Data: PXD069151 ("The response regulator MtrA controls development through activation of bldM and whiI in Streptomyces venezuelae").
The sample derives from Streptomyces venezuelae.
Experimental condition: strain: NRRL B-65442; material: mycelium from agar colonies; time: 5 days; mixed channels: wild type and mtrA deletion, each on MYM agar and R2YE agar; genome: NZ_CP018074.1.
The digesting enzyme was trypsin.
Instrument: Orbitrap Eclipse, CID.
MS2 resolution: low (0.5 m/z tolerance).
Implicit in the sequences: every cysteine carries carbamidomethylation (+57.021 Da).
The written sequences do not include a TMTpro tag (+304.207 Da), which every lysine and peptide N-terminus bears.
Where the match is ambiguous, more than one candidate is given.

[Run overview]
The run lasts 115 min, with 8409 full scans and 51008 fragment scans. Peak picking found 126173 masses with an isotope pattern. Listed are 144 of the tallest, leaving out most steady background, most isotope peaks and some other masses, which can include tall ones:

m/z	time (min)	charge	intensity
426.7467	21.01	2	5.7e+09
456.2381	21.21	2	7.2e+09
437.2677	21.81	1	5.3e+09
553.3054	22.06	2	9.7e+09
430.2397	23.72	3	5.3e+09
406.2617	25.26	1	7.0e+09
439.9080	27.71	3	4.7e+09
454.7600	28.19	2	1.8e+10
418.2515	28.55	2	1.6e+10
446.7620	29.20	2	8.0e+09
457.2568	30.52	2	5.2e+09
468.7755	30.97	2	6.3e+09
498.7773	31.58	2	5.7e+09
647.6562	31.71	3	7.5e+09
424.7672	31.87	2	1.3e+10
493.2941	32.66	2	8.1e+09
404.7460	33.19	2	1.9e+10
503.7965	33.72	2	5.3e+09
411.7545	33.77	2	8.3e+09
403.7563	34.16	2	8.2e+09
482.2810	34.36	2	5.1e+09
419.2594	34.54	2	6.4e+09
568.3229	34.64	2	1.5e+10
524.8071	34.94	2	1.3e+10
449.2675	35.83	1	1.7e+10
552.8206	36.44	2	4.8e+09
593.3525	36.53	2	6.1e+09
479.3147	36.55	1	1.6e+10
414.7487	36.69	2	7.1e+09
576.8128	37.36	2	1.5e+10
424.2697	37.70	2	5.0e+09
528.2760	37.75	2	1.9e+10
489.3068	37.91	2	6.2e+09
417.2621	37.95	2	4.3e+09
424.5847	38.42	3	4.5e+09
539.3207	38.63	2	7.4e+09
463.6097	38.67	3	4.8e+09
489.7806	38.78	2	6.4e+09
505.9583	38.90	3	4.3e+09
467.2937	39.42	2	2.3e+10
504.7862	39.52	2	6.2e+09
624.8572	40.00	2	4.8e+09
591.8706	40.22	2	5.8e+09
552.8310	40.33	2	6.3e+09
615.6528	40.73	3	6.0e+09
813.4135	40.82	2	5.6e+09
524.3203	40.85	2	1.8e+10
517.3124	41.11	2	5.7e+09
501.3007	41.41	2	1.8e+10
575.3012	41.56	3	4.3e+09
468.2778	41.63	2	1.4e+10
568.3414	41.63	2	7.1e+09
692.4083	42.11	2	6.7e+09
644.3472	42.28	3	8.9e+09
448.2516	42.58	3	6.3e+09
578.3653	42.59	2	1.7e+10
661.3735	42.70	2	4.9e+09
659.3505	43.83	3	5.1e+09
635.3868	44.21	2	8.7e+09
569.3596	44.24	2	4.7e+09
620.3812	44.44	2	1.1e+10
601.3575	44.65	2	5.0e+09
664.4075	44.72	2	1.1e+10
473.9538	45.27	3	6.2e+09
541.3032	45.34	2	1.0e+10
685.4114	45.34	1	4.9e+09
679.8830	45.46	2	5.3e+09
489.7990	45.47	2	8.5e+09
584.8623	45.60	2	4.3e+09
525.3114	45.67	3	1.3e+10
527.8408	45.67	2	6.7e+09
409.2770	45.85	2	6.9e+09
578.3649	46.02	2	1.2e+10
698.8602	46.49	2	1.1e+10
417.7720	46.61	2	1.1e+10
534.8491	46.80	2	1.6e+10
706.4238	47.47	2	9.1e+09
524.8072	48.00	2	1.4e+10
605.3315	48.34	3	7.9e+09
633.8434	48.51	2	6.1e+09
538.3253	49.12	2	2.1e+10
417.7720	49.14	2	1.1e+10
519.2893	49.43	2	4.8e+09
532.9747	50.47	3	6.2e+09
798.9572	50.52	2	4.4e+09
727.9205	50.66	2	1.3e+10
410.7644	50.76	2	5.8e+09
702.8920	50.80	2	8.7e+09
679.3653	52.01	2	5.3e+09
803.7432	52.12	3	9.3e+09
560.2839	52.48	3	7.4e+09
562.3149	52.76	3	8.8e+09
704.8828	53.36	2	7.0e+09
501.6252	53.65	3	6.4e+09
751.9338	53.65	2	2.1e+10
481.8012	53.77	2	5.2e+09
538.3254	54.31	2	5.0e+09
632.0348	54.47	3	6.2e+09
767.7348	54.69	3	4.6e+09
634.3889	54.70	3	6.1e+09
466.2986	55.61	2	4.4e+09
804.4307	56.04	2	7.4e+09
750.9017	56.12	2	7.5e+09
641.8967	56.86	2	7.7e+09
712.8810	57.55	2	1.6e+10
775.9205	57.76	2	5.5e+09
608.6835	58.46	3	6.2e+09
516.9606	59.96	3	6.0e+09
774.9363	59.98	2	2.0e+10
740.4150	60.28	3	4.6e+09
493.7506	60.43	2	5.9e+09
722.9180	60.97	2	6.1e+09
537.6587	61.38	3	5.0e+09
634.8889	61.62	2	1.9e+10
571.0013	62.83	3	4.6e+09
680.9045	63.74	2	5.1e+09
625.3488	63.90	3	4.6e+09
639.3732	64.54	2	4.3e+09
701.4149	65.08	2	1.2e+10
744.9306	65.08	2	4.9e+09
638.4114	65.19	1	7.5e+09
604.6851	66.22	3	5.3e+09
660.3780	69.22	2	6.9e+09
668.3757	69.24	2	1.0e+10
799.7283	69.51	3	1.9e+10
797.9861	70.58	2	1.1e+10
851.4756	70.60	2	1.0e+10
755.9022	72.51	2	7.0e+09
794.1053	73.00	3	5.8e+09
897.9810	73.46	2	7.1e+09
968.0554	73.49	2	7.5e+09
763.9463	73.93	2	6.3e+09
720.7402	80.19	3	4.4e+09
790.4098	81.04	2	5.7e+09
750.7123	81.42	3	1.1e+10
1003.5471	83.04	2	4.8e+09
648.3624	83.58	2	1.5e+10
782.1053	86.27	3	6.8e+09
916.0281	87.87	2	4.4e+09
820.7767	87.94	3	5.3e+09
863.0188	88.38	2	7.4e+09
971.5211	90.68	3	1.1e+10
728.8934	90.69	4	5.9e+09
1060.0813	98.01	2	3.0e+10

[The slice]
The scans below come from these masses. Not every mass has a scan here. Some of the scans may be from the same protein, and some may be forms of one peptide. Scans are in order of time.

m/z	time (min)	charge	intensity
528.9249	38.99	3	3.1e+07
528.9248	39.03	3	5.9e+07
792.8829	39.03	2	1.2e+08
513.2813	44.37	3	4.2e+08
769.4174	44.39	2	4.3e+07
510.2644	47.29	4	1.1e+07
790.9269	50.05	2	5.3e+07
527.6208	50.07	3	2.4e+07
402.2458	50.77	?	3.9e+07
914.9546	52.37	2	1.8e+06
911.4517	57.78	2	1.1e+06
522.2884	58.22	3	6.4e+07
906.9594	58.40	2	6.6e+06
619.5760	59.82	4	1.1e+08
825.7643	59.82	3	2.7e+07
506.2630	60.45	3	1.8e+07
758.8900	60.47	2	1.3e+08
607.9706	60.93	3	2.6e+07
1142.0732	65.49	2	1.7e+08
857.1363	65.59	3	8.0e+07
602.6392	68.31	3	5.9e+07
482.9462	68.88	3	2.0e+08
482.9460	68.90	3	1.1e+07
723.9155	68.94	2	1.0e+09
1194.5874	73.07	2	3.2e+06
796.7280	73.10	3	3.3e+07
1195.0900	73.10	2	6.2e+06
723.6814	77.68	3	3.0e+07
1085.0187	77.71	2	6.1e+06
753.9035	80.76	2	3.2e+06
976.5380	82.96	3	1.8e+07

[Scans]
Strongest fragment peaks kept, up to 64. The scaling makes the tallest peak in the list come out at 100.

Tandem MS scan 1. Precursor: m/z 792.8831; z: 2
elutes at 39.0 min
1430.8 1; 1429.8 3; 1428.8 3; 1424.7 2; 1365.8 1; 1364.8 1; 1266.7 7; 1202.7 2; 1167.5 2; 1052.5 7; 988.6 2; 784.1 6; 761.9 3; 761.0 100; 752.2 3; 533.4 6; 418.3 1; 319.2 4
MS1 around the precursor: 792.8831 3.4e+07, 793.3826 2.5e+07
Candidates: {"LDSANGM[Oxidation]AADSGR": 0.90}
From: Transcription termination factor Rho (rho, A0A5P2AP11)
Peak assignments:
1430.8 1 <none>; 1429.8 3 <none>; 1428.8 3 <none>; 1424.7 2 <none>; 1365.8 1 <none>; 1364.8 1 <none>; 1266.7 7 <b10>; 1202.7 2 <none>; 1167.5 2 <y12>; 1052.5 7 <y11>; 988.6 2 <none>; 784.1 6 <parent-H2O^2>; 761.9 3 <none>; 761.0 100 <none>; 752.2 3 <none>; 533.4 6 <b2>; 418.3 1 <b1>; 319.2 4 <y3>

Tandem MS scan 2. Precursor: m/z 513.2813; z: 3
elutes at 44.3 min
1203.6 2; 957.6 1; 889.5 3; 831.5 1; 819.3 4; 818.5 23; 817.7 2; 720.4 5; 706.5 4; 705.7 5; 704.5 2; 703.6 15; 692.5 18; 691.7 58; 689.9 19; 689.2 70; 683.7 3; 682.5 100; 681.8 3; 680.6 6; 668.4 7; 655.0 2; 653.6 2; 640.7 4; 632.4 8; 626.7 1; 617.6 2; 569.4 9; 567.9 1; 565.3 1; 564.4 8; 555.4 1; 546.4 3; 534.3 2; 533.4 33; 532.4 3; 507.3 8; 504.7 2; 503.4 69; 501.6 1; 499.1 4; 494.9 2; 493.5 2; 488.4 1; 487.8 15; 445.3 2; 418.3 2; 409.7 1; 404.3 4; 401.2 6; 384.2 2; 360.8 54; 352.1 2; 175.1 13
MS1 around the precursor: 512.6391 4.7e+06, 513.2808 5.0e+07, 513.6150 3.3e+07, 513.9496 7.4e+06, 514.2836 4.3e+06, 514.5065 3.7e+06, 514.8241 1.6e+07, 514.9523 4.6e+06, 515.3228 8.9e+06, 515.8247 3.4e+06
Candidates: {"VEVADRYPER": 0.99}
From: PAS domain S-box protein (DEJ51_24700, A0A5P2DPJ5)
Peak assignments:
1203.6 2 <none>; 957.6 1 <none>; 889.5 3 <none>; 831.5 1 <none>; 819.3 4 <none>; 818.5 23 <b5>; 817.7 2 <none>; 720.4 5 <y5>; 706.5 4 <none>; 705.7 5 <none>; 704.5 2 <b4+i>; 703.6 15 <b4>; 692.5 18 <none>; 691.7 58 <none>; 689.9 19 <none>; 689.2 70 <none>; 683.7 3 <none>; 682.5 100 <b9^2>; 681.8 3 <none>; 680.6 6 <none>; 668.4 7 <none>; 655.0 2 <none>; 653.6 2 <none>; 640.7 4 <none>; 632.4 8 <b3>; 626.7 1 <none>; 617.6 2 <none>; 569.4 9 <b7^2>; 567.9 1 <none>; 565.3 1 <y4+i>; 564.4 8 <y4>; 555.4 1 <none>; 546.4 3 <y4-H2O>; 534.3 2 <b2+i>; 533.4 33 <b2>; 532.4 3 <none>; 507.3 8 <parent-H2O^3>; 504.7 2 <none>; 503.4 69 <y8^2>; 501.6 1 <none>; 499.1 4 <none>; 494.9 2 <none>; 493.5 2 <none>; 488.4 1 <none>; 487.8 15 <b6^2>; 445.3 2 <none>; 418.3 2 <none>; 409.7 1 <none>; 404.3 4 <b1>; 401.2 6 <y3>; 384.2 2 <none>; 360.8 54 <y5^2>; 352.1 2 <none>; 175.1 13 <y1>

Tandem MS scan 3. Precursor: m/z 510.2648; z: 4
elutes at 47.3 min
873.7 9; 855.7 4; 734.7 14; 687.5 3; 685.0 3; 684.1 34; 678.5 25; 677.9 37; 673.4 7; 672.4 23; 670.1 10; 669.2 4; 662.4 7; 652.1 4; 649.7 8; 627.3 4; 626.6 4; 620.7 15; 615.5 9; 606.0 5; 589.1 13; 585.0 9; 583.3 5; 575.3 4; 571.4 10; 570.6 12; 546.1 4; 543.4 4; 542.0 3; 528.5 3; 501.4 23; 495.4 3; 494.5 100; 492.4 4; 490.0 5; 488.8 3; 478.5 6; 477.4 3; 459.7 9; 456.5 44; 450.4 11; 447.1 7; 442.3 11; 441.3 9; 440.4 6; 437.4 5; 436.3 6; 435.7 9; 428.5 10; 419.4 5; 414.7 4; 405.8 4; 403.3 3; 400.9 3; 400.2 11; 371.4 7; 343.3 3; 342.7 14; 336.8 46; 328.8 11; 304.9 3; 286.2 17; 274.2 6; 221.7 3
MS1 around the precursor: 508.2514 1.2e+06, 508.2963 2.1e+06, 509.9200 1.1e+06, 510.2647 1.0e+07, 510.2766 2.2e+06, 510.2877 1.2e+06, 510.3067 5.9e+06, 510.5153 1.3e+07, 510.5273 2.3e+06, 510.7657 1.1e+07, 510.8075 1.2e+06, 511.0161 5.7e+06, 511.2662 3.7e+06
Candidates: {"MPEHAIVM[Oxidation]HPGPM[Oxidation]VR": 0.50, "MPEHALVM[Oxidation]HPGPM[Oxidation]VR": 0.50}
I/L variants: identical fragment masses.
From: Aspartate carbamoyltransferase (pyrB, A0A5P2B030)
Peak assignments (best match):
873.7 9 <none>; 855.7 4 <none>; 734.7 14 <none>; 687.5 3 <none>; 685.0 3 <none>; 684.1 34 <b9^2>; 678.5 25 <none>; 677.9 37 <none>; 673.4 7 <y6+i>; 672.4 23 <y6>; 670.1 10 <none>; 669.2 4 <none>; 662.4 7 <b3>; 652.1 4 <none>; 649.7 8 <none>; 627.3 4 <none>; 626.6 4 <none>; 620.7 15 <y11^2>; 615.5 9 <b8^2>; 606.0 5 <none>; 589.1 13 <b13^3>; 585.0 9 <y10^2>; 583.3 5 <none>; 575.3 4 <y5>; 571.4 10 <none>; 570.6 12 <none>; 546.1 4 <none>; 543.4 4 <none>; 542.0 3 <b7^2>; 528.5 3 <y9^2>; 501.4 23 <none>; 495.4 3 <none>; 494.5 100 <none>; 492.4 4 <none>; 490.0 5 <none>; 488.8 3 <none>; 478.5 6 <none>; 477.4 3 <none>; 459.7 9 <y12^3>; 456.5 44 <b9^3>; 450.4 11 <none>; 447.1 7 <none>; 442.3 11 <none>; 441.3 9 <none>; 440.4 6 <none>; 437.4 5 <none>; 436.3 6 <b1>; 435.7 9 <b5^2>; 428.5 10 <none>; 419.4 5 <none>; 414.7 4 <none>; 405.8 4 <none>; 403.3 3 <none>; 400.9 3 <none>; 400.2 11 <b4^2>; 371.4 7 <none>; 343.3 3 <none>; 342.7 14 <none>; 336.8 46 <y6^2>; 328.8 11 <none>; 304.9 3 <none>; 286.2 17 <none>; 274.2 6 <y2>; 221.7 3 <none>

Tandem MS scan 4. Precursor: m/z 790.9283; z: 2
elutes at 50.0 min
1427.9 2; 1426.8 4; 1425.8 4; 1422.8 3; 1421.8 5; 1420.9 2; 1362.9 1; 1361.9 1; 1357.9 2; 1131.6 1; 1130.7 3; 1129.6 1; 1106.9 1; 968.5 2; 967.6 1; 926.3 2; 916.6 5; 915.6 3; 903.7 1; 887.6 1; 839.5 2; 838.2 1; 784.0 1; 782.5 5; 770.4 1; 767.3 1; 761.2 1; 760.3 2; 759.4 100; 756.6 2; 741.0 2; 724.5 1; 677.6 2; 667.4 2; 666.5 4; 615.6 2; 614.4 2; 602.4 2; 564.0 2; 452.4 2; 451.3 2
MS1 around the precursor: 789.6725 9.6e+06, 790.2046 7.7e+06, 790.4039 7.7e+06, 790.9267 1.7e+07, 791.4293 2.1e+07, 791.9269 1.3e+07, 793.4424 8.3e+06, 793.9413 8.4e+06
Candidates: {"M[Oxidation]VDTAEYK": 0.90}
From: Glutamine-dependent NAD(+) synthetase (nadE, A0A5P2B8S0)
Peak assignments:
1427.9 2 <none>; 1426.8 4 <none>; 1425.8 4 <none>; 1422.8 3 <none>; 1421.8 5 <none>; 1420.9 2 <none>; 1362.9 1 <none>; 1361.9 1 <none>; 1357.9 2 <none>; 1131.6 1 <b7+i>; 1130.7 3 <b7>; 1129.6 1 <none>; 1106.9 1 <none>; 968.5 2 <none>; 967.6 1 <none>; 926.3 2 <none>; 916.6 5 <none>; 915.6 3 <y5>; 903.7 1 <none>; 887.6 1 <none>; 839.5 2 <none>; 838.2 1 <none>; 784.0 1 <none>; 782.5 5 <none>; 770.4 1 <none>; 767.3 1 <none>; 761.2 1 <none>; 760.3 2 <none>; 759.4 100 <none>; 756.6 2 <none>; 741.0 2 <none>; 724.5 1 <none>; 677.6 2 <none>; 667.4 2 <b3+i>; 666.5 4 <b3>; 615.6 2 <none>; 614.4 2 <none>; 602.4 2 <none>; 564.0 2 <none>; 452.4 2 <none>; 451.3 2 <y1>

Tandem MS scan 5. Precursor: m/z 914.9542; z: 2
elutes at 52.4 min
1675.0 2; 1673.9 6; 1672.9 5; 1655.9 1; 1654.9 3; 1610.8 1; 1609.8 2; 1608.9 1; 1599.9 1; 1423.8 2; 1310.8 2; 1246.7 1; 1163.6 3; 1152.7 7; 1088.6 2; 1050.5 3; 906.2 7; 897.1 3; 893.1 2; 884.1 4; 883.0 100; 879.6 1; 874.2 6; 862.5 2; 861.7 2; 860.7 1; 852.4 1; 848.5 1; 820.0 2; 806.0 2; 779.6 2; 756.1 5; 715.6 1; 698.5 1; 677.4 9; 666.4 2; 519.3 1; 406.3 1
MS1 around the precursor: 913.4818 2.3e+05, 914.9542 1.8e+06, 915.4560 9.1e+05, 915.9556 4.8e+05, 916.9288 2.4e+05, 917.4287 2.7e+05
Candidates: {"TLM[Oxidation]IGNSDSAGATDR": 0.99}
From: Pectate lyase (DEJ46_05160, A0A5P2ANV5)
Peak assignments:
1675.0 2 <none>; 1673.9 6 <none>; 1672.9 5 <none>; 1655.9 1 <b14+i>; 1654.9 3 <b14>; 1610.8 1 <none>; 1609.8 2 <none>; 1608.9 1 <none>; 1599.9 1 <none>; 1423.8 2 <y14>; 1310.8 2 <none>; 1246.7 1 <none>; 1163.6 3 <y12>; 1152.7 7 <b8>; 1088.6 2 <none>; 1050.5 3 <y11>; 906.2 7 <parent-H2O^2>; 897.1 3 <none>; 893.1 2 <none>; 884.1 4 <none>; 883.0 100 <none>; 879.6 1 <none>; 874.2 6 <none>; 862.5 2 <none>; 861.7 2 <none>; 860.7 1 <none>; 852.4 1 <none>; 848.5 1 <none>; 820.0 2 <none>; 806.0 2 <none>; 779.6 2 <b4>; 756.1 5 <none>; 715.6 1 <none>; 698.5 1 <none>; 677.4 9 <y7>; 666.4 2 <b3>; 519.3 1 <none>; 406.3 1 <b1>

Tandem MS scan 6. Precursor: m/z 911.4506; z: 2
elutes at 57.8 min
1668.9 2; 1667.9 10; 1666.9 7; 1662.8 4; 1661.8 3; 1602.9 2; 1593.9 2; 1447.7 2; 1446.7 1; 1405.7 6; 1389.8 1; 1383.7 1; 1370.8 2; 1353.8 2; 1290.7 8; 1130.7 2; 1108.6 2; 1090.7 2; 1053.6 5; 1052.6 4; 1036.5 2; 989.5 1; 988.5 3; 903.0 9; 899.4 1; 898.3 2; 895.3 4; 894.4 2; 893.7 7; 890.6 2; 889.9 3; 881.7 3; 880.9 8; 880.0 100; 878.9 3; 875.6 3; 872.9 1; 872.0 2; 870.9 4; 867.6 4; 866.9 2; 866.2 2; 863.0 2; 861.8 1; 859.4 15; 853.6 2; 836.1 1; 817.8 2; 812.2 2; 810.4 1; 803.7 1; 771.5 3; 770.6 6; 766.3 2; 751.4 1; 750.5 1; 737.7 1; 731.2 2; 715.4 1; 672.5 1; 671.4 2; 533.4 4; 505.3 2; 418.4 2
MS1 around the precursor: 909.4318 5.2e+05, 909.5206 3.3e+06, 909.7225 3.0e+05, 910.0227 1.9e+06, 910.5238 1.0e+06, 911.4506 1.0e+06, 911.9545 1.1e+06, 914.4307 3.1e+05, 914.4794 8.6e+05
Candidates: {"ATGHVPEM[Oxidation]IEMMR": 0.40, "ATGHVPEMIEM[Oxidation]MR": 0.25, "ATGHVPEMIEMM[Oxidation]R": 0.20}
Same sequence; the site is what is uncertain.
From: Cysteine--tRNA ligase (cysS, A0A5P2ARX5)
Peak assignments (best match):
1668.9 2 <none>; 1667.9 10 <none>; 1666.9 7 <none>; 1662.8 4 <none>; 1661.8 3 <none>; 1602.9 2 <none>; 1593.9 2 <none>; 1447.7 2 <none>; 1446.7 1 <none>; 1405.7 6 <none>; 1389.8 1 <none>; 1383.7 1 <none>; 1370.8 2 <none>; 1353.8 2 <none>; 1290.7 8 <none>; 1130.7 2 <none>; 1108.6 2 <none>; 1090.7 2 <none>; 1053.6 5 <none>; 1052.6 4 <y8>; 1036.5 2 <none>; 989.5 1 <none>; 988.5 3 <none>; 903.0 9 <none>; 899.4 1 <none>; 898.3 2 <none>; 895.3 4 <none>; 894.4 2 <none>; 893.7 7 <none>; 890.6 2 <none>; 889.9 3 <none>; 881.7 3 <none>; 880.9 8 <none>; 880.0 100 <none>; 878.9 3 <none>; 875.6 3 <none>; 872.9 1 <none>; 872.0 2 <none>; 870.9 4 <none>; 867.6 4 <b6>; 866.9 2 <none>; 866.2 2 <none>; 863.0 2 <none>; 861.8 1 <none>; 859.4 15 <none>; 853.6 2 <none>; 836.1 1 <none>; 817.8 2 <none>; 812.2 2 <none>; 810.4 1 <none>; 803.7 1 <none>; 771.5 3 <b5+i>; 770.6 6 <b5>; 766.3 2 <none>; 751.4 1 <none>; 750.5 1 <none>; 737.7 1 <none>; 731.2 2 <none>; 715.4 1 <none>; 672.5 1 <b4+i>; 671.4 2 <b4>; 533.4 4 <none>; 505.3 2 <none>; 418.4 2 <none>

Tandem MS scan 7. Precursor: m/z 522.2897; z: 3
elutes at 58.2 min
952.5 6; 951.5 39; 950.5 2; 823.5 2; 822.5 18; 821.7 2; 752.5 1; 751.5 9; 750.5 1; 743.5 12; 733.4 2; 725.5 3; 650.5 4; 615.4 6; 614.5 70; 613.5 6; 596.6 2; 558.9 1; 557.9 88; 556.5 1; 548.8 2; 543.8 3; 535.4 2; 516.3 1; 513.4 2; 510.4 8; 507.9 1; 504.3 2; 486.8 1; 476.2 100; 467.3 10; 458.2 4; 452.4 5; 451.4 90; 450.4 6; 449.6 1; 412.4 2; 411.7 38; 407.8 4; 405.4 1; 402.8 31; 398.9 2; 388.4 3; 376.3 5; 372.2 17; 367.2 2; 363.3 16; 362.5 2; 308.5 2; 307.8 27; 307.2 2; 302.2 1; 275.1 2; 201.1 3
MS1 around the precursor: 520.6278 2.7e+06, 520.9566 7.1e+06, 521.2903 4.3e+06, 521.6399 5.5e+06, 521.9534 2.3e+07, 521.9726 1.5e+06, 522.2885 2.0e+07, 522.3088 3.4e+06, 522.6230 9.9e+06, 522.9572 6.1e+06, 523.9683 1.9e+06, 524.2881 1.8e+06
Candidates: {"MVDTAEYK": 0.99}
From: Glutamine-dependent NAD(+) synthetase (nadE, A0A5P2B8S0)
Peak assignments:
952.5 6 <b6+i>; 951.5 39 <b6>; 950.5 2 <none>; 823.5 2 <b5+i>; 822.5 18 <b5>; 821.7 2 <none>; 752.5 1 <b4+i>; 751.5 9 <b4>; 750.5 1 <none>; 743.5 12 <y3>; 733.4 2 <none>; 725.5 3 <y3-H2O>; 650.5 4 <b3>; 615.4 6 <y2+i>; 614.5 70 <y2>; 613.5 6 <none>; 596.6 2 <none>; 558.9 1 <none>; 557.9 88 <b7^2>; 556.5 1 <none>; 548.8 2 <b7-H2O^2>; 543.8 3 <none>; 535.4 2 <none>; 516.3 1 <none>; 513.4 2 <none>; 510.4 8 <none>; 507.9 1 <none>; 504.3 2 <none>; 486.8 1 <none>; 476.2 100 <b6^2>; 467.3 10 <b6-H2O^2>; 458.2 4 <none>; 452.4 5 <y1+i>; 451.4 90 <y1>; 450.4 6 <none>; 449.6 1 <none>; 412.4 2 <none>; 411.7 38 <b5^2>; 407.8 4 <y4^2>; 405.4 1 <none>; 402.8 31 <b5-H2O^2>; 398.9 2 <none>; 388.4 3 <none>; 376.3 5 <b4^2>; 372.2 17 <y3^2>; 367.2 2 <none>; 363.3 16 <y3-H2O^2>; 362.5 2 <none>; 308.5 2 <none>; 307.8 27 <y2^2>; 307.2 2 <none>; 302.2 1 <none>; 275.1 2 <none>; 201.1 3 <none>

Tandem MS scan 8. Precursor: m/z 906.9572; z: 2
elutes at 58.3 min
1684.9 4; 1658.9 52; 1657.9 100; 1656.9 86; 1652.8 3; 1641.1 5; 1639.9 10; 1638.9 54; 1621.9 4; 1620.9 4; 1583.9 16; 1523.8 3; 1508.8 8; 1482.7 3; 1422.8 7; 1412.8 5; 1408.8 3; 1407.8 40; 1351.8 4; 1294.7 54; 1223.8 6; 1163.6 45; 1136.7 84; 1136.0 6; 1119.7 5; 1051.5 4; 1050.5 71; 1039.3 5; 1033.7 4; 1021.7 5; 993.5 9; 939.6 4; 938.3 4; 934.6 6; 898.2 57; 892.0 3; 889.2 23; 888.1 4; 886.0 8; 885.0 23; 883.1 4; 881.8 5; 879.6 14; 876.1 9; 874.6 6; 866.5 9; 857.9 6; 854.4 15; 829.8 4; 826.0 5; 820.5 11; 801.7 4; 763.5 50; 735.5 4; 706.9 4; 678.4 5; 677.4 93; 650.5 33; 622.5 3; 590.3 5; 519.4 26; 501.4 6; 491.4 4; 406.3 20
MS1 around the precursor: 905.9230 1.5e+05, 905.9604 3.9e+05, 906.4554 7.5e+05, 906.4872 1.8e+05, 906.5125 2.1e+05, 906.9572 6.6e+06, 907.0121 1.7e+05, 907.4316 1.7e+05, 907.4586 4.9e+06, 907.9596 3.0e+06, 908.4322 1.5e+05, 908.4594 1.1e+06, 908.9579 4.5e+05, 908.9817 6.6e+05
Relative to scan 5, this peptide measures about 15.99 Da lighter. The peaks in common include that scan's b1, y7, y11 and y12. Moved by the same mass: scan 5's b3 to 650.5, b4 to 763.5, b8 to 1136.7, b14 to 1638.9, y14 to 1407.8.
Candidates: {"TLMIGNSDSAGATDR": 0.99}
From: Pectate lyase (DEJ46_05160, A0A5P2ANV5)
Peak assignments:
1684.9 4 <none>; 1658.9 52 <none>; 1657.9 100 <none>; 1656.9 86 <none>; 1652.8 3 <none>; 1641.1 5 <none>; 1639.9 10 <b14+i>; 1638.9 54 <b14>; 1621.9 4 <none>; 1620.9 4 <b14-H2O>; 1583.9 16 <none>; 1523.8 3 <b13>; 1508.8 8 <none>; 1482.7 3 <none>; 1422.8 7 <b12>; 1412.8 5 <none>; 1408.8 3 <y14+i>; 1407.8 40 <y14>; 1351.8 4 <b11>; 1294.7 54 <y13 or b10>; 1223.8 6 <b9>; 1163.6 45 <y12>; 1136.7 84 <b8>; 1136.0 6 <none>; 1119.7 5 <b8-NH3>; 1051.5 4 <y11+i>; 1050.5 71 <y11>; 1039.3 5 <none>; 1033.7 4 <none>; 1021.7 5 <b7>; 993.5 9 <y10>; 939.6 4 <none>; 938.3 4 <none>; 934.6 6 <b6>; 898.2 57 <parent-H2O^2>; 892.0 3 <none>; 889.2 23 <none>; 888.1 4 <none>; 886.0 8 <none>; 885.0 23 <none>; 883.1 4 <none>; 881.8 5 <none>; 879.6 14 <y9>; 876.1 9 <none>; 874.6 6 <none>; 866.5 9 <none>; 857.9 6 <none>; 854.4 15 <none>; 829.8 4 <none>; 826.0 5 <none>; 820.5 11 <b5>; 801.7 4 <none>; 763.5 50 <b4>; 735.5 4 <a4>; 706.9 4 <none>; 678.4 5 <y7+i>; 677.4 93 <y7>; 650.5 33 <b3>; 622.5 3 <a3>; 590.3 5 <y6>; 519.4 26 <b2 or y5>; 501.4 6 <none>; 491.4 4 <a2>; 406.3 20 <b1>

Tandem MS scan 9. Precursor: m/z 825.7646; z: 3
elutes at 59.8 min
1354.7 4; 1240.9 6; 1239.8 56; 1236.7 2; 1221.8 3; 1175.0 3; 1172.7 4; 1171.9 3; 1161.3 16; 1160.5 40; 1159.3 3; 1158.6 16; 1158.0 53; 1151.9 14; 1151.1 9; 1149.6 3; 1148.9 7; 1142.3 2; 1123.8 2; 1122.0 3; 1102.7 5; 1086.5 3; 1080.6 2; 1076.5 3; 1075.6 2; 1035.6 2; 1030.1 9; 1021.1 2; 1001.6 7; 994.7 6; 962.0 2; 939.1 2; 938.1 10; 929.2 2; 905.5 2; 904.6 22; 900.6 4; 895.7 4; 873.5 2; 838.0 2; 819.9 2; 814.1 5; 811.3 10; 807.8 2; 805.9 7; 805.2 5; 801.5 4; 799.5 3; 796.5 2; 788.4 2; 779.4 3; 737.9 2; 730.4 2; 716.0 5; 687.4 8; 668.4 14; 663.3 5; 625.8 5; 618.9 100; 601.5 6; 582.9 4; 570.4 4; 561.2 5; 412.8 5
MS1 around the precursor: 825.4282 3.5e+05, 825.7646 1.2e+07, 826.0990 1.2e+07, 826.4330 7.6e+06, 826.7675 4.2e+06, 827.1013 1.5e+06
Candidates: {"TFDRPAEDHTTVAELAIER": 0.99}
From: Transcription termination factor Rho (rho, A0A5P2AP11)
Peak assignments:
1354.7 4 <y12>; 1240.9 6 <y11+i>; 1239.8 56 <y11>; 1236.7 2 <b8>; 1221.8 3 <none>; 1175.0 3 <none>; 1172.7 4 <none>; 1171.9 3 <none>; 1161.3 16 <none>; 1160.5 40 <none>; 1159.3 3 <none>; 1158.6 16 <none>; 1158.0 53 <none>; 1151.9 14 <none>; 1151.1 9 <b18^2>; 1149.6 3 <none>; 1148.9 7 <none>; 1142.3 2 <none>; 1123.8 2 <none>; 1122.0 3 <none>; 1102.7 5 <y10>; 1086.5 3 <none>; 1080.6 2 <none>; 1076.5 3 <none>; 1075.6 2 <none>; 1035.6 2 <y18^2>; 1030.1 9 <b16^2>; 1021.1 2 <none>; 1001.6 7 <y9>; 994.7 6 <b15^2>; 962.0 2 <none>; 939.1 2 <none>; 938.1 10 <b14^2>; 929.2 2 <none>; 905.5 2 <none>; 904.6 22 <y16^2 or b5-NH3>; 900.6 4 <y8>; 895.7 4 <none>; 873.5 2 <b13^2>; 838.0 2 <b12^2>; 819.9 2 <none>; 814.1 5 <none>; 811.3 10 <none>; 807.8 2 <none>; 805.9 7 <none>; 805.2 5 <none>; 801.5 4 <y7>; 799.5 3 <none>; 796.5 2 <none>; 788.4 2 <b11^2>; 779.4 3 <none>; 737.9 2 <none>; 730.4 2 <y6>; 716.0 5 <none>; 687.4 8 <b9^2 or b16^3>; 668.4 14 <b3>; 663.3 5 <none>; 625.8 5 <none>; 618.9 100 <b8^2>; 601.5 6 <y5>; 582.9 4 <none>; 570.4 4 <none>; 561.2 5 <none>; 412.8 5 <b4^2>

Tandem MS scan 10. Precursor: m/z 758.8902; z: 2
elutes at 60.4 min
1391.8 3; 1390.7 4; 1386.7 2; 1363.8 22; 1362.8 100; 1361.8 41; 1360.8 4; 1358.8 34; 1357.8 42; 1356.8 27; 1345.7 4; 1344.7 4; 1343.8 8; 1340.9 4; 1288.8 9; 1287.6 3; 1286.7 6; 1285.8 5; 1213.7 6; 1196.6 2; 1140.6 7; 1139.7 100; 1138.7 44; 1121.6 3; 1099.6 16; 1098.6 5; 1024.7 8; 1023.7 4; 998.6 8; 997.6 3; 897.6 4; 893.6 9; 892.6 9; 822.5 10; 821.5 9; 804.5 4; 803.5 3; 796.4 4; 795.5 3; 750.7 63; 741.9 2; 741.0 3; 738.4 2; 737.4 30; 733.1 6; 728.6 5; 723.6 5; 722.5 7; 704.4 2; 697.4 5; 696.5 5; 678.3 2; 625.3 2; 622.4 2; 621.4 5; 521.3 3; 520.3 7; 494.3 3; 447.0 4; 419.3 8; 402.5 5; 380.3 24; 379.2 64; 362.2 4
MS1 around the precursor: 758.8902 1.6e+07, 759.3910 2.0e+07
Candidates: {"NTTTVAMDFGR": 0.99}
From: ATP-binding protein (DEJ51_22630, A0A5P2DR39)
Peak assignments:
1391.8 3 <none>; 1390.7 4 <none>; 1386.7 2 <none>; 1363.8 22 <none>; 1362.8 100 <none>; 1361.8 41 <none>; 1360.8 4 <none>; 1358.8 34 <none>; 1357.8 42 <none>; 1356.8 27 <none>; 1345.7 4 <none>; 1344.7 4 <none>; 1343.8 8 <none>; 1340.9 4 <none>; 1288.8 9 <none>; 1287.6 3 <none>; 1286.7 6 <none>; 1285.8 5 <b9>; 1213.7 6 <none>; 1196.6 2 <none>; 1140.6 7 <none>; 1139.7 100 <none>; 1138.7 44 <b8>; 1121.6 3 <b8-NH3>; 1099.6 16 <none>; 1098.6 5 <y10>; 1024.7 8 <none>; 1023.7 4 <b7>; 998.6 8 <none>; 997.6 3 <y9>; 897.6 4 <none>; 893.6 9 <none>; 892.6 9 <b6>; 822.5 10 <none>; 821.5 9 <b5>; 804.5 4 <b5-NH3>; 803.5 3 <b5-H2O>; 796.4 4 <none>; 795.5 3 <y7>; 750.7 63 <none>; 741.9 2 <none>; 741.0 3 <none>; 738.4 2 <none>; 737.4 30 <none>; 733.1 6 <none>; 728.6 5 <none>; 723.6 5 <none>; 722.5 7 <b4>; 704.4 2 <b4-H2O>; 697.4 5 <none>; 696.5 5 <y6>; 678.3 2 <y6-H2O>; 625.3 2 <y5>; 622.4 2 <b3+i>; 621.4 5 <b3>; 521.3 3 <b2+i>; 520.3 7 <b2>; 494.3 3 <y4>; 447.0 4 <none>; 419.3 8 <b1>; 402.5 5 <none>; 380.3 24 <none>; 379.2 64 <y3>; 362.2 4 <y3-NH3>

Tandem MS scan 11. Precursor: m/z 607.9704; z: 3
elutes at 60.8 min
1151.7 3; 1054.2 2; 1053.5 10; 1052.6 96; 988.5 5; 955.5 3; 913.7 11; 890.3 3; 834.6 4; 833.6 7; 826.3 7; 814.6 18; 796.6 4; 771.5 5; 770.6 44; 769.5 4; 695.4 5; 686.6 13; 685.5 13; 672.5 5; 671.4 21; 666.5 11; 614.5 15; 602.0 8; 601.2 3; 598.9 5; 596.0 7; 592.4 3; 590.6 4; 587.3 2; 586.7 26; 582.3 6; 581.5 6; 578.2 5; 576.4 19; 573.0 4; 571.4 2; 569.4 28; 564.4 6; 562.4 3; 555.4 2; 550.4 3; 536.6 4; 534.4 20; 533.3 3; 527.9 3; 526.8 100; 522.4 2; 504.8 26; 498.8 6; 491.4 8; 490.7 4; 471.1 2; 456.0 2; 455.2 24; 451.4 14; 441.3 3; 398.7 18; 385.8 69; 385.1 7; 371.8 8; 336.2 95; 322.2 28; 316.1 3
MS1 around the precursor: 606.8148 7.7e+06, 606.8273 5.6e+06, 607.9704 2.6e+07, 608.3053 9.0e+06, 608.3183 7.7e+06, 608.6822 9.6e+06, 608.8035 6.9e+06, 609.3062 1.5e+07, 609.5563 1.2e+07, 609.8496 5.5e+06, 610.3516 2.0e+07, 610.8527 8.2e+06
Candidates: {"ATGHVPEMIEMM[Oxidation]R": 0.75, "ATGHVPEMIEM[Oxidation]MR": 0.25}
Same sequence; the site is what is uncertain.
From: Cysteine--tRNA ligase (cysS, A0A5P2ARX5)
Peak assignments (best match):
1151.7 3 <y9>; 1054.2 2 <none>; 1053.5 10 <y8+i>; 1052.6 96 <y8>; 988.5 5 <none>; 955.5 3 <y7>; 913.7 11 <none>; 890.3 3 <none>; 834.6 4 <none>; 833.6 7 <none>; 826.3 7 <y6>; 814.6 18 <none>; 796.6 4 <none>; 771.5 5 <b5+i>; 770.6 44 <b5>; 769.5 4 <none>; 695.4 5 <y5>; 686.6 13 <none>; 685.5 13 <b10^2>; 672.5 5 <b4+i>; 671.4 21 <b4>; 666.5 11 <none>; 614.5 15 <none>; 602.0 8 <parent-H2O^3>; 601.2 3 <none>; 598.9 5 <none>; 596.0 7 <none>; 592.4 3 <none>; 590.6 4 <none>; 587.3 2 <none>; 586.7 26 <none>; 582.3 6 <y4>; 581.5 6 <none>; 578.2 5 <none>; 576.4 19 <y9^2>; 573.0 4 <none>; 571.4 2 <none>; 569.4 28 <none>; 564.4 6 <none>; 562.4 3 <none>; 555.4 2 <none>; 550.4 3 <none>; 536.6 4 <none>; 534.4 20 <b3>; 533.3 3 <none>; 527.9 3 <none>; 526.8 100 <y8^2>; 522.4 2 <none>; 504.8 26 <none>; 498.8 6 <b7^2>; 491.4 8 <none>; 490.7 4 <none>; 471.1 2 <none>; 456.0 2 <none>; 455.2 24 <none>; 451.4 14 <none>; 441.3 3 <none>; 398.7 18 <none>; 385.8 69 <b5^2>; 385.1 7 <none>; 371.8 8 <none>; 336.2 95 <b4^2>; 322.2 28 <y2>; 316.1 3 <none>

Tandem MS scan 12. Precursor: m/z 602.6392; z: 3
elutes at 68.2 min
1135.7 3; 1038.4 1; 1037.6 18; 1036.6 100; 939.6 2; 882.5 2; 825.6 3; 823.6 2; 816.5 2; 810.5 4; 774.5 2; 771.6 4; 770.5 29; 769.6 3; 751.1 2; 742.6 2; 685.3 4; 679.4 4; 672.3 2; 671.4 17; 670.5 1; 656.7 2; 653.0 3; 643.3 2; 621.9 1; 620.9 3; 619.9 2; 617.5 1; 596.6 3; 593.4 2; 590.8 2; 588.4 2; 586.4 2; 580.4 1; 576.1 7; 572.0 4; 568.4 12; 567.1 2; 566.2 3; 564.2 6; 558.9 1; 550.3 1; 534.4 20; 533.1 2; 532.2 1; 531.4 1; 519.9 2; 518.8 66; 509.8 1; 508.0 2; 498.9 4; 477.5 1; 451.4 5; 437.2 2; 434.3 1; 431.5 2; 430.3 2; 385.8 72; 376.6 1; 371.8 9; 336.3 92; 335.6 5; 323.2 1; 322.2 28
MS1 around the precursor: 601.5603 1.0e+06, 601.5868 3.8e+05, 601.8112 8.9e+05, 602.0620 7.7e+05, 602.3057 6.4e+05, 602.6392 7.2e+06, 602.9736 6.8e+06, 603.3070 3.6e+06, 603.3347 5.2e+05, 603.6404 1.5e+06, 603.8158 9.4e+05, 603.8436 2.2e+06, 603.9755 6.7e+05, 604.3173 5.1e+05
Candidates: {"ATGHVPEMIEMMR": 0.99}
From: Cysteine--tRNA ligase (cysS, A0A5P2ARX5)
Peak assignments:
1135.7 3 <y9>; 1038.4 1 <none>; 1037.6 18 <y8+i>; 1036.6 100 <y8>; 939.6 2 <none>; 882.5 2 <none>; 825.6 3 <none>; 823.6 2 <none>; 816.5 2 <none>; 810.5 4 <y6>; 774.5 2 <none>; 771.6 4 <b5+i>; 770.5 29 <b5>; 769.6 3 <none>; 751.1 2 <b11^2>; 742.6 2 <none>; 685.3 4 <none>; 679.4 4 <y5>; 672.3 2 <b4+i>; 671.4 17 <b4>; 670.5 1 <none>; 656.7 2 <none>; 653.0 3 <none>; 643.3 2 <none>; 621.9 1 <none>; 620.9 3 <b9^2>; 619.9 2 <none>; 617.5 1 <none>; 596.6 3 <none>; 593.4 2 <none>; 590.8 2 <none>; 588.4 2 <none>; 586.4 2 <none>; 580.4 1 <none>; 576.1 7 <none>; 572.0 4 <none>; 568.4 12 <y9^2>; 567.1 2 <none>; 566.2 3 <y4>; 564.2 6 <none>; 558.9 1 <none>; 550.3 1 <none>; 534.4 20 <b3>; 533.1 2 <none>; 532.2 1 <none>; 531.4 1 <none>; 519.9 2 <none>; 518.8 66 <y8^2>; 509.8 1 <none>; 508.0 2 <none>; 498.9 4 <b7^2>; 477.5 1 <none>; 451.4 5 <none>; 437.2 2 <none>; 434.3 1 <none>; 431.5 2 <none>; 430.3 2 <none>; 385.8 72 <b5^2>; 376.6 1 <none>; 371.8 9 <none>; 336.3 92 <b4^2>; 335.6 5 <none>; 323.2 1 <none>; 322.2 28 <none>

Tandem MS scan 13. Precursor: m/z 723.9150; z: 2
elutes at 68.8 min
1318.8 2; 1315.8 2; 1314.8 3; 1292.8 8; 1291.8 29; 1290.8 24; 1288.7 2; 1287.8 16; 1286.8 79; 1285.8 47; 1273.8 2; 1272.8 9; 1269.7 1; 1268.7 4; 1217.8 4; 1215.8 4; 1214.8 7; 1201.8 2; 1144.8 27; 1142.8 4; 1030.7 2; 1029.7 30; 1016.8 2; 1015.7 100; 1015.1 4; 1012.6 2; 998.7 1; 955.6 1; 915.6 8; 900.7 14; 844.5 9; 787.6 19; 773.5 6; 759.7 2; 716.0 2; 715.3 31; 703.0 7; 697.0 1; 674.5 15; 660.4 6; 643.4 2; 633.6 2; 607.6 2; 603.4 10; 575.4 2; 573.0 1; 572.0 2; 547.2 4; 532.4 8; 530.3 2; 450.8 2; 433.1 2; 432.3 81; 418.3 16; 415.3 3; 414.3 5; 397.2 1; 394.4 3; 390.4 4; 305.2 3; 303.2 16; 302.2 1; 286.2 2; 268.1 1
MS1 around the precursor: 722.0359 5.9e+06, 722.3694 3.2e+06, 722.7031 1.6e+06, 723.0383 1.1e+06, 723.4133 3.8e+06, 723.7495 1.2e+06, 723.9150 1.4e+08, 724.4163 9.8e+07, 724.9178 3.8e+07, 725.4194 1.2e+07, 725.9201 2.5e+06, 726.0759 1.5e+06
Candidates: {"LNAAILDEGAR": 0.99}
From: PAS domain S-box protein (DEJ51_24700, A0A5P2DPJ5)
Peak assignments:
1318.8 2 <none>; 1315.8 2 <none>; 1314.8 3 <none>; 1292.8 8 <none>; 1291.8 29 <none>; 1290.8 24 <none>; 1288.7 2 <none>; 1287.8 16 <none>; 1286.8 79 <none>; 1285.8 47 <none>; 1273.8 2 <b10+i>; 1272.8 9 <b10>; 1269.7 1 <none>; 1268.7 4 <none>; 1217.8 4 <none>; 1215.8 4 <none>; 1214.8 7 <none>; 1201.8 2 <b9>; 1144.8 27 <b8>; 1142.8 4 <none>; 1030.7 2 <y10+i>; 1029.7 30 <y10>; 1016.8 2 <b7+i>; 1015.7 100 <b7>; 1015.1 4 <none>; 1012.6 2 <none>; 998.7 1 <none>; 955.6 1 <none>; 915.6 8 <y9>; 900.7 14 <b6>; 844.5 9 <y8>; 787.6 19 <b5>; 773.5 6 <y7>; 759.7 2 <none>; 716.0 2 <none>; 715.3 31 <parent-H2O^2>; 703.0 7 <none>; 697.0 1 <none>; 674.5 15 <b4>; 660.4 6 <y6>; 643.4 2 <y6-NH3>; 633.6 2 <none>; 607.6 2 <none>; 603.4 10 <b3>; 575.4 2 <none>; 573.0 1 <none>; 572.0 2 <none>; 547.2 4 <y5>; 532.4 8 <b2>; 530.3 2 <y5-NH3>; 450.8 2 <none>; 433.1 2 <y4+i>; 432.3 81 <y4>; 418.3 16 <b1>; 415.3 3 <none>; 414.3 5 <y4-H2O>; 397.2 1 <none>; 394.4 3 <none>; 390.4 4 <a1>; 305.2 3 <none>; 303.2 16 <y3>; 302.2 1 <none>; 286.2 2 <none>; 268.1 1 <none>

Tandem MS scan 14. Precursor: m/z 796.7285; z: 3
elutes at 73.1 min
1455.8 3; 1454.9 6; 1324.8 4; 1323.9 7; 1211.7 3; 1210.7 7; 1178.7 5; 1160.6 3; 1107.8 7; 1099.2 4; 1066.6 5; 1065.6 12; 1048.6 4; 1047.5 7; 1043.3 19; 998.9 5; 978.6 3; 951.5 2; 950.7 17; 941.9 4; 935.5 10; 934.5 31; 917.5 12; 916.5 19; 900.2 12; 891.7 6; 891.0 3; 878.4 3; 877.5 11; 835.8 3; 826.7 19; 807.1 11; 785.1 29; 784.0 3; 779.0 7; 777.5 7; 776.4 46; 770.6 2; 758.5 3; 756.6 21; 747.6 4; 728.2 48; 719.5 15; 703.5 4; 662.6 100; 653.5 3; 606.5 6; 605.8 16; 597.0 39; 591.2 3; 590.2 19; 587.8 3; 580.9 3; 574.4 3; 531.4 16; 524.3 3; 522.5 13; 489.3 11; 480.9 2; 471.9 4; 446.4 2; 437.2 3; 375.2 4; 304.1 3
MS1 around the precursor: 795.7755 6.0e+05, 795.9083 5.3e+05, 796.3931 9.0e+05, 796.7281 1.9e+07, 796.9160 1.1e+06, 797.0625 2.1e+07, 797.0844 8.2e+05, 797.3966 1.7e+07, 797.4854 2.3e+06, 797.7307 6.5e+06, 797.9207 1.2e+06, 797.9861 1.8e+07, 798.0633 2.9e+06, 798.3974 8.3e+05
Candidates: {"LGVESTSTMLMGTGETNAER": 0.99}
From: Cyclic dehypoxanthine futalosine synthase (mqnC, A0A5P2D5T8)
Peak assignments:
1455.8 3 <b11+i>; 1454.9 6 <b11>; 1324.8 4 <b10+i>; 1323.9 7 <b10>; 1211.7 3 <b9+i>; 1210.7 7 <b9>; 1178.7 5 <y11>; 1160.6 3 <y11-H2O>; 1107.8 7 <b19^2>; 1099.2 4 <none>; 1066.6 5 <y10+i>; 1065.6 12 <y10>; 1048.6 4 <y10-H2O+i>; 1047.5 7 <y10-H2O>; 1043.3 19 <b18^2>; 998.9 5 <none>; 978.6 3 <b7>; 951.5 2 <none>; 950.7 17 <b16^2>; 941.9 4 <none>; 935.5 10 <y9+i>; 934.5 31 <y9>; 917.5 12 <none>; 916.5 19 <y9-H2O>; 900.2 12 <b15^2>; 891.7 6 <b6>; 891.0 3 <b15-H2O^2>; 878.4 3 <y8+i>; 877.5 11 <y8>; 835.8 3 <none>; 826.7 19 <b14-H2O^2>; 807.1 11 <b13^2>; 785.1 29 <none>; 784.0 3 <none>; 779.0 7 <none>; 777.5 7 <y7+i>; 776.4 46 <y7>; 770.6 2 <none>; 758.5 3 <y7-H2O>; 756.6 21 <b12^2>; 747.6 4 <b12-H2O^2>; 728.2 48 <b11^2>; 719.5 15 <y6>; 703.5 4 <b4>; 662.6 100 <b10^2>; 653.5 3 <b10-H2O^2>; 606.5 6 <none>; 605.8 16 <none>; 597.0 39 <none>; 591.2 3 <none>; 590.2 19 <y5 or y11^2>; 587.8 3 <none>; 580.9 3 <y11-H2O^2>; 574.4 3 <b3>; 531.4 16 <none>; 524.3 3 <y10-H2O^2>; 522.5 13 <none>; 489.3 11 <y4>; 480.9 2 <none>; 471.9 4 <none>; 446.4 2 <none>; 437.2 3 <none>; 375.2 4 <y3>; 304.1 3 <y2>

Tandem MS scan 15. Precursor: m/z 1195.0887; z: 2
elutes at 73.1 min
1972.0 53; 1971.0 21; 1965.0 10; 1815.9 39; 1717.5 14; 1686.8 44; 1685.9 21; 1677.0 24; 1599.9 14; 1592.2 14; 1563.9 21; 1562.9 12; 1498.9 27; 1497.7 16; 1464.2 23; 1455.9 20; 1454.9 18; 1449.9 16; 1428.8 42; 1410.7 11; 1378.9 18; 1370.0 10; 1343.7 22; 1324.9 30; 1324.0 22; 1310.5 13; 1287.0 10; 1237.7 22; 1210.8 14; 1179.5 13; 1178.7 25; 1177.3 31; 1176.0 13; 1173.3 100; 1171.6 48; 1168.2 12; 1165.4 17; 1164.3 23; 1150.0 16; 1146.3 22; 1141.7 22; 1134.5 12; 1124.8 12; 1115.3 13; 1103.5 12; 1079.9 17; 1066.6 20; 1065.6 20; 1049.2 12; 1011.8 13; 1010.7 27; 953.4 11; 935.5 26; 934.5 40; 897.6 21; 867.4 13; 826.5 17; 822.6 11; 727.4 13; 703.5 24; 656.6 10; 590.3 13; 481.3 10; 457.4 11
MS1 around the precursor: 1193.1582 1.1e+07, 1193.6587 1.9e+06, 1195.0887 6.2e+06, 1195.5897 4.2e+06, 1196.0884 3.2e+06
Candidates: {"LGVESTSTMLMGTGETNAER picked at isotope +1": 0.85, "another sequence or form": 0.15}
From: Cyclic dehypoxanthine futalosine synthase (mqnC, A0A5P2D5T8)
Peak assignments:
1972.0 53 <none>; 1971.0 21 <y19>; 1965.0 10 <none>; 1815.9 39 <none>; 1717.5 14 <none>; 1686.8 44 <none>; 1685.9 21 <y16>; 1677.0 24 <none>; 1599.9 14 <none>; 1592.2 14 <none>; 1563.9 21 <none>; 1562.9 12 <none>; 1498.9 27 <none>; 1497.7 16 <y14>; 1464.2 23 <none>; 1455.9 20 <none>; 1454.9 18 <b11>; 1449.9 16 <none>; 1428.8 42 <none>; 1410.7 11 <y13>; 1378.9 18 <none>; 1370.0 10 <none>; 1343.7 22 <none>; 1324.9 30 <none>; 1324.0 22 <none>; 1310.5 13 <none>; 1287.0 10 <none>; 1237.7 22 <none>; 1210.8 14 <b9>; 1179.5 13 <none>; 1178.7 25 <y11>; 1177.3 31 <none>; 1176.0 13 <none>; 1173.3 100 <none>; 1171.6 48 <none>; 1168.2 12 <none>; 1165.4 17 <none>; 1164.3 23 <none>; 1150.0 16 <none>; 1146.3 22 <none>; 1141.7 22 <none>; 1134.5 12 <none>; 1124.8 12 <none>; 1115.3 13 <none>; 1103.5 12 <none>; 1079.9 17 <none>; 1066.6 20 <none>; 1065.6 20 <y10>; 1049.2 12 <none>; 1011.8 13 <none>; 1010.7 27 <none>; 953.4 11 <none>; 935.5 26 <y9+i>; 934.5 40 <y9>; 897.6 21 <none>; 867.4 13 <none>; 826.5 17 <none>; 822.6 11 <none>; 727.4 13 <none>; 703.5 24 <b4>; 656.6 10 <none>; 590.3 13 <y5>; 481.3 10 <none>; 457.4 11 <b2-H2O>

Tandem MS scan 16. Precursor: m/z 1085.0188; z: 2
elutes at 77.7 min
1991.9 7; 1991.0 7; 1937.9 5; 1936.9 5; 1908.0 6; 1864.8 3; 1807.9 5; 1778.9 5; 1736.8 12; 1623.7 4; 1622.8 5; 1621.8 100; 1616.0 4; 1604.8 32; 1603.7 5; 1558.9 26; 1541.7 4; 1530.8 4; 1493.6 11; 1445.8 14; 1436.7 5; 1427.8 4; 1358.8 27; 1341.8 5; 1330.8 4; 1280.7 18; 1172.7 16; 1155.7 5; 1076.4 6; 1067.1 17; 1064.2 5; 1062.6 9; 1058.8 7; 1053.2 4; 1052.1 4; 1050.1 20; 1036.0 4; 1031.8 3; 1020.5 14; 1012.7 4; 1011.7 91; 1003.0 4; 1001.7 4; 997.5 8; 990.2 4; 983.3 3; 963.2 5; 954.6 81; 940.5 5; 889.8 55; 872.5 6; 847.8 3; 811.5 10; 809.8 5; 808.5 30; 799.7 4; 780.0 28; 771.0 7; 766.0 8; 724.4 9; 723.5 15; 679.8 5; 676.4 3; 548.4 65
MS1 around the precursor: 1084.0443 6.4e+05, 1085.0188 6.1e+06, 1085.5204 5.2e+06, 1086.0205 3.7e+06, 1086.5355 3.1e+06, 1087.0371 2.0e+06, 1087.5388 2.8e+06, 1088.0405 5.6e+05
Candidates: {"GADQGRPWWSIGYENE": 0.99}
From: Cysteine--tRNA ligase (cysS, A0A5P2ARX5)
Peak assignments:
1991.9 7 <none>; 1991.0 7 <none>; 1937.9 5 <none>; 1936.9 5 <none>; 1908.0 6 <b14>; 1864.8 3 <none>; 1807.9 5 <y15>; 1778.9 5 <b13>; 1736.8 12 <y14>; 1623.7 4 <none>; 1622.8 5 <y13+i>; 1621.8 100 <y13>; 1616.0 4 <b12>; 1604.8 32 <y13-NH3>; 1603.7 5 <y13-H2O>; 1558.9 26 <b11>; 1541.7 4 <none>; 1530.8 4 <a11>; 1493.6 11 <y12>; 1445.8 14 <b10>; 1436.7 5 <y11>; 1427.8 4 <b10-H2O>; 1358.8 27 <b9>; 1341.8 5 <b9-NH3>; 1330.8 4 <a9>; 1280.7 18 <y10>; 1172.7 16 <b8>; 1155.7 5 <b8-NH3>; 1076.4 6 <none>; 1067.1 17 <none>; 1064.2 5 <none>; 1062.6 9 <none>; 1058.8 7 <none>; 1053.2 4 <none>; 1052.1 4 <none>; 1050.1 20 <none>; 1036.0 4 <none>; 1031.8 3 <none>; 1020.5 14 <none>; 1012.7 4 <none>; 1011.7 91 <b15^2>; 1003.0 4 <none>; 1001.7 4 <none>; 997.5 8 <y8>; 990.2 4 <none>; 983.3 3 <none>; 963.2 5 <none>; 954.6 81 <b14^2>; 940.5 5 <none>; 889.8 55 <b6>; 872.5 6 <b6-NH3>; 847.8 3 <none>; 811.5 10 <y7>; 809.8 5 <none>; 808.5 30 <b12^2>; 799.7 4 <none>; 780.0 28 <b11^2>; 771.0 7 <none>; 766.0 8 <none>; 724.4 9 <y6>; 723.5 15 <b10^2>; 679.8 5 <none>; 676.4 3 <b4>; 548.4 65 <b3>

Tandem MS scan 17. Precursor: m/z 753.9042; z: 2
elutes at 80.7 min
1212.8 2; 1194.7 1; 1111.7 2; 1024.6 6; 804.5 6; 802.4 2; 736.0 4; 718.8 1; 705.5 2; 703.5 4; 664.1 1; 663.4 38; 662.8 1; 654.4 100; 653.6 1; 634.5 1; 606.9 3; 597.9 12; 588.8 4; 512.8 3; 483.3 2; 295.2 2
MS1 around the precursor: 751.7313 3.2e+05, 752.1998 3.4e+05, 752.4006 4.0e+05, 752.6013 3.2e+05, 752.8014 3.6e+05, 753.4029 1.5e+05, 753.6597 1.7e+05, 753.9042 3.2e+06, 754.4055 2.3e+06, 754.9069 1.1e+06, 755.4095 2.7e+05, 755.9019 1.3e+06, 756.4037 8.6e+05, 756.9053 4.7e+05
Candidates: {"SELAVGYSTLY": 0.90}
From: Glutamine-dependent NAD(+) synthetase (nadE, A0A5P2B8S0)
Peak assignments:
1212.8 2 <b9>; 1194.7 1 <b9-H2O>; 1111.7 2 <b8>; 1024.6 6 <b7>; 804.5 6 <b5>; 802.4 2 <none>; 736.0 4 <none>; 718.8 1 <none>; 705.5 2 <b4>; 703.5 4 <y6>; 664.1 1 <none>; 663.4 38 <none>; 662.8 1 <none>; 654.4 100 <none>; 653.6 1 <none>; 634.5 1 <b3>; 606.9 3 <none>; 597.9 12 <none>; 588.8 4 <none>; 512.8 3 <none>; 483.3 2 <y4>; 295.2 2 <y2>

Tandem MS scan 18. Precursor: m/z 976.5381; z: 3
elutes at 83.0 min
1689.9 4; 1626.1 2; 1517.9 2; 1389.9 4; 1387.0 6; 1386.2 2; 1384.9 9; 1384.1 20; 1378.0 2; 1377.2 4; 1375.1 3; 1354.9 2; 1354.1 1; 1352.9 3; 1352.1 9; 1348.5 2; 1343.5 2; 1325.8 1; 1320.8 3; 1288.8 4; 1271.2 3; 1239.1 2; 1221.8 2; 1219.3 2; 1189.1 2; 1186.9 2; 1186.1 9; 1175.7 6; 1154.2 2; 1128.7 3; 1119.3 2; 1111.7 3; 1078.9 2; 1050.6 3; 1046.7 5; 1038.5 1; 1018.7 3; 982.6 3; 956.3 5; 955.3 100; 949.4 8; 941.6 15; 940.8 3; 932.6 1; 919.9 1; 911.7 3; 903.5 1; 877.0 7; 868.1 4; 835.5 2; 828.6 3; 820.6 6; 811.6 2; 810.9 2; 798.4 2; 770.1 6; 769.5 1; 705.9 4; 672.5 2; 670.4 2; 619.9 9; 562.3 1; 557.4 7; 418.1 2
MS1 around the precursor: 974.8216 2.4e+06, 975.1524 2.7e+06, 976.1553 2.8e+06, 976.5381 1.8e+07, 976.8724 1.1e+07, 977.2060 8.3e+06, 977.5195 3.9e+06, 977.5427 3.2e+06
Candidates: {"GESLKDTAQTLEAM[Oxidation]GVDAVVIR": 0.99}
From: Aspartate carbamoyltransferase (pyrB, A0A5P2B030)
Peak assignments:
1689.9 4 <y16>; 1626.1 2 <none>; 1517.9 2 <y14>; 1389.9 4 <y13>; 1387.0 6 <none>; 1386.2 2 <none>; 1384.9 9 <none>; 1384.1 20 <none>; 1378.0 2 <none>; 1377.2 4 <none>; 1375.1 3 <none>; 1354.9 2 <none>; 1354.1 1 <none>; 1352.9 3 <none>; 1352.1 9 <none>; 1348.5 2 <none>; 1343.5 2 <none>; 1325.8 1 <none>; 1320.8 3 <b20^2>; 1288.8 4 <y12>; 1271.2 3 <b19^2>; 1239.1 2 <none>; 1221.8 2 <none>; 1219.3 2 <none>; 1189.1 2 <none>; 1186.9 2 <none>; 1186.1 9 <b17^2>; 1175.7 6 <none>; 1154.2 2 <none>; 1128.7 3 <b16^2>; 1119.3 2 <none>; 1111.7 3 <none>; 1078.9 2 <none>; 1050.6 3 <b14^2>; 1046.7 5 <y10>; 1038.5 1 <none>; 1018.7 3 <none>; 982.6 3 <none>; 956.3 5 <none>; 955.3 100 <none>; 949.4 8 <none>; 941.6 15 <b12^2>; 940.8 3 <none>; 932.6 1 <none>; 919.9 1 <none>; 911.7 3 <none>; 903.5 1 <none>; 877.0 7 <b11^2>; 868.1 4 <b11-H2O^2>; 835.5 2 <none>; 828.6 3 <y8>; 820.6 6 <b10^2>; 811.6 2 <y8-NH3>; 810.9 2 <none>; 798.4 2 <none>; 770.1 6 <b9^2>; 769.5 1 <none>; 705.9 4 <b8^2>; 672.5 2 <y6>; 670.4 2 <b7^2>; 619.9 9 <b6^2>; 562.3 1 <none>; 557.4 7 <y5>; 418.1 2 <none>

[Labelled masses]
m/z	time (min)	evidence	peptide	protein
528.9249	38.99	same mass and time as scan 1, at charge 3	LDSANGM[Oxidation]AADSGR	rho
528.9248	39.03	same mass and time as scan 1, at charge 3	LDSANGM[Oxidation]AADSGR	rho
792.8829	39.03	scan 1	LDSANGM[Oxidation]AADSGR	rho
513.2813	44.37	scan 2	VEVADRYPER	PAS domain S-box protein (A0A5P2DPJ5)
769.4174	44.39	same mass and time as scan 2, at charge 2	VEVADRYPER	PAS domain S-box protein (A0A5P2DPJ5)
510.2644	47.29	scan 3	MPEHAIVM[Oxidation]HPGPM[Oxidation]VR (I or L uncertain)	pyrB
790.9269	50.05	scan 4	M[Oxidation]VDTAEYK	nadE
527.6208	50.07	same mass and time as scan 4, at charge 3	M[Oxidation]VDTAEYK	nadE
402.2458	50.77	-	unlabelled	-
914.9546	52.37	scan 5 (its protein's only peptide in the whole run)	TLM[Oxidation]IGNSDSAGATDR	Pectate lyase (A0A5P2ANV5) (rests on one peptide)
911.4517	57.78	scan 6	ATGHVPEM[Oxidation]IEMMR (site uncertain)	cysS
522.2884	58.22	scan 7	MVDTAEYK	nadE
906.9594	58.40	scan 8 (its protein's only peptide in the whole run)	TLMIGNSDSAGATDR	Pectate lyase (A0A5P2ANV5) (rests on one peptide)
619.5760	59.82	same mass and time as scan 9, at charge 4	TFDRPAEDHTTVAELAIER	rho
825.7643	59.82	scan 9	TFDRPAEDHTTVAELAIER	rho
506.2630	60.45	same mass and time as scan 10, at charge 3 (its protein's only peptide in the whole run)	NTTTVAMDFGR	ATP-binding protein (A0A5P2DR39) (rests on one peptide)
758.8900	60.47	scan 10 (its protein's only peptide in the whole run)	NTTTVAMDFGR	ATP-binding protein (A0A5P2DR39) (rests on one peptide)
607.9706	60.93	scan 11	ATGHVPEMIEMM[Oxidation]R (site uncertain)	cysS
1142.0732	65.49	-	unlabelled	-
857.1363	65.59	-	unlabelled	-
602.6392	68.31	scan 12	ATGHVPEMIEMMR	cysS
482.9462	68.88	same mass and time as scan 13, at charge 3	LNAAILDEGAR	PAS domain S-box protein (A0A5P2DPJ5)
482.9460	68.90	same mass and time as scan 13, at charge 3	LNAAILDEGAR	PAS domain S-box protein (A0A5P2DPJ5)
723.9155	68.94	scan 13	LNAAILDEGAR	PAS domain S-box protein (A0A5P2DPJ5)
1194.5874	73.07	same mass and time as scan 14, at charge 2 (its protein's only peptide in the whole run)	LGVESTSTMLMGTGETNAER	mqnC (rests on one peptide)
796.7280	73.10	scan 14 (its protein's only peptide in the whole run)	LGVESTSTMLMGTGETNAER	mqnC (rests on one peptide)
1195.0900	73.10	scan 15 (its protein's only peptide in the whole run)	LGVESTSTMLMGTGETNAER picked at isotope +1	mqnC (rests on one peptide)
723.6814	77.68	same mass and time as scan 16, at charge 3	GADQGRPWWSIGYENE	cysS
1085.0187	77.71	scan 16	GADQGRPWWSIGYENE	cysS
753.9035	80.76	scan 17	SELAVGYSTLY	nadE
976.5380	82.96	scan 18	GESLKDTAQTLEAM[Oxidation]GVDAVVIR	pyrB

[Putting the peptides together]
- Scans 1 and 9: 2 peptides of Transcription termination factor Rho (rho, A0A5P2AP11). These scans cover residues 404-416 and 516-534 of its 712 residues.
- Scans 2 and 13: 2 peptides of PAS domain S-box protein (DEJ51_24700, A0A5P2DPJ5). These scans cover residues 72-81 and 689-699 of its 841 residues.
- Scans 3 and 18: 2 peptides of Aspartate carbamoyltransferase (pyrB, A0A5P2B030). These scans cover residues 84-105 and 261-275 of its 329 residues.
- Scans 4, 7 and 17: 2 peptides of Glutamine-dependent NAD(+) synthetase (nadE, A0A5P2B8S0). These scans cover residues 436-446 and 546-553 of its 586 residues.
- Scans 6, 11, 12 and 16: 2 peptides of Cysteine--tRNA ligase (cysS, A0A5P2ARX5). These scans cover residues 79-94 and 115-127 of its 466 residues.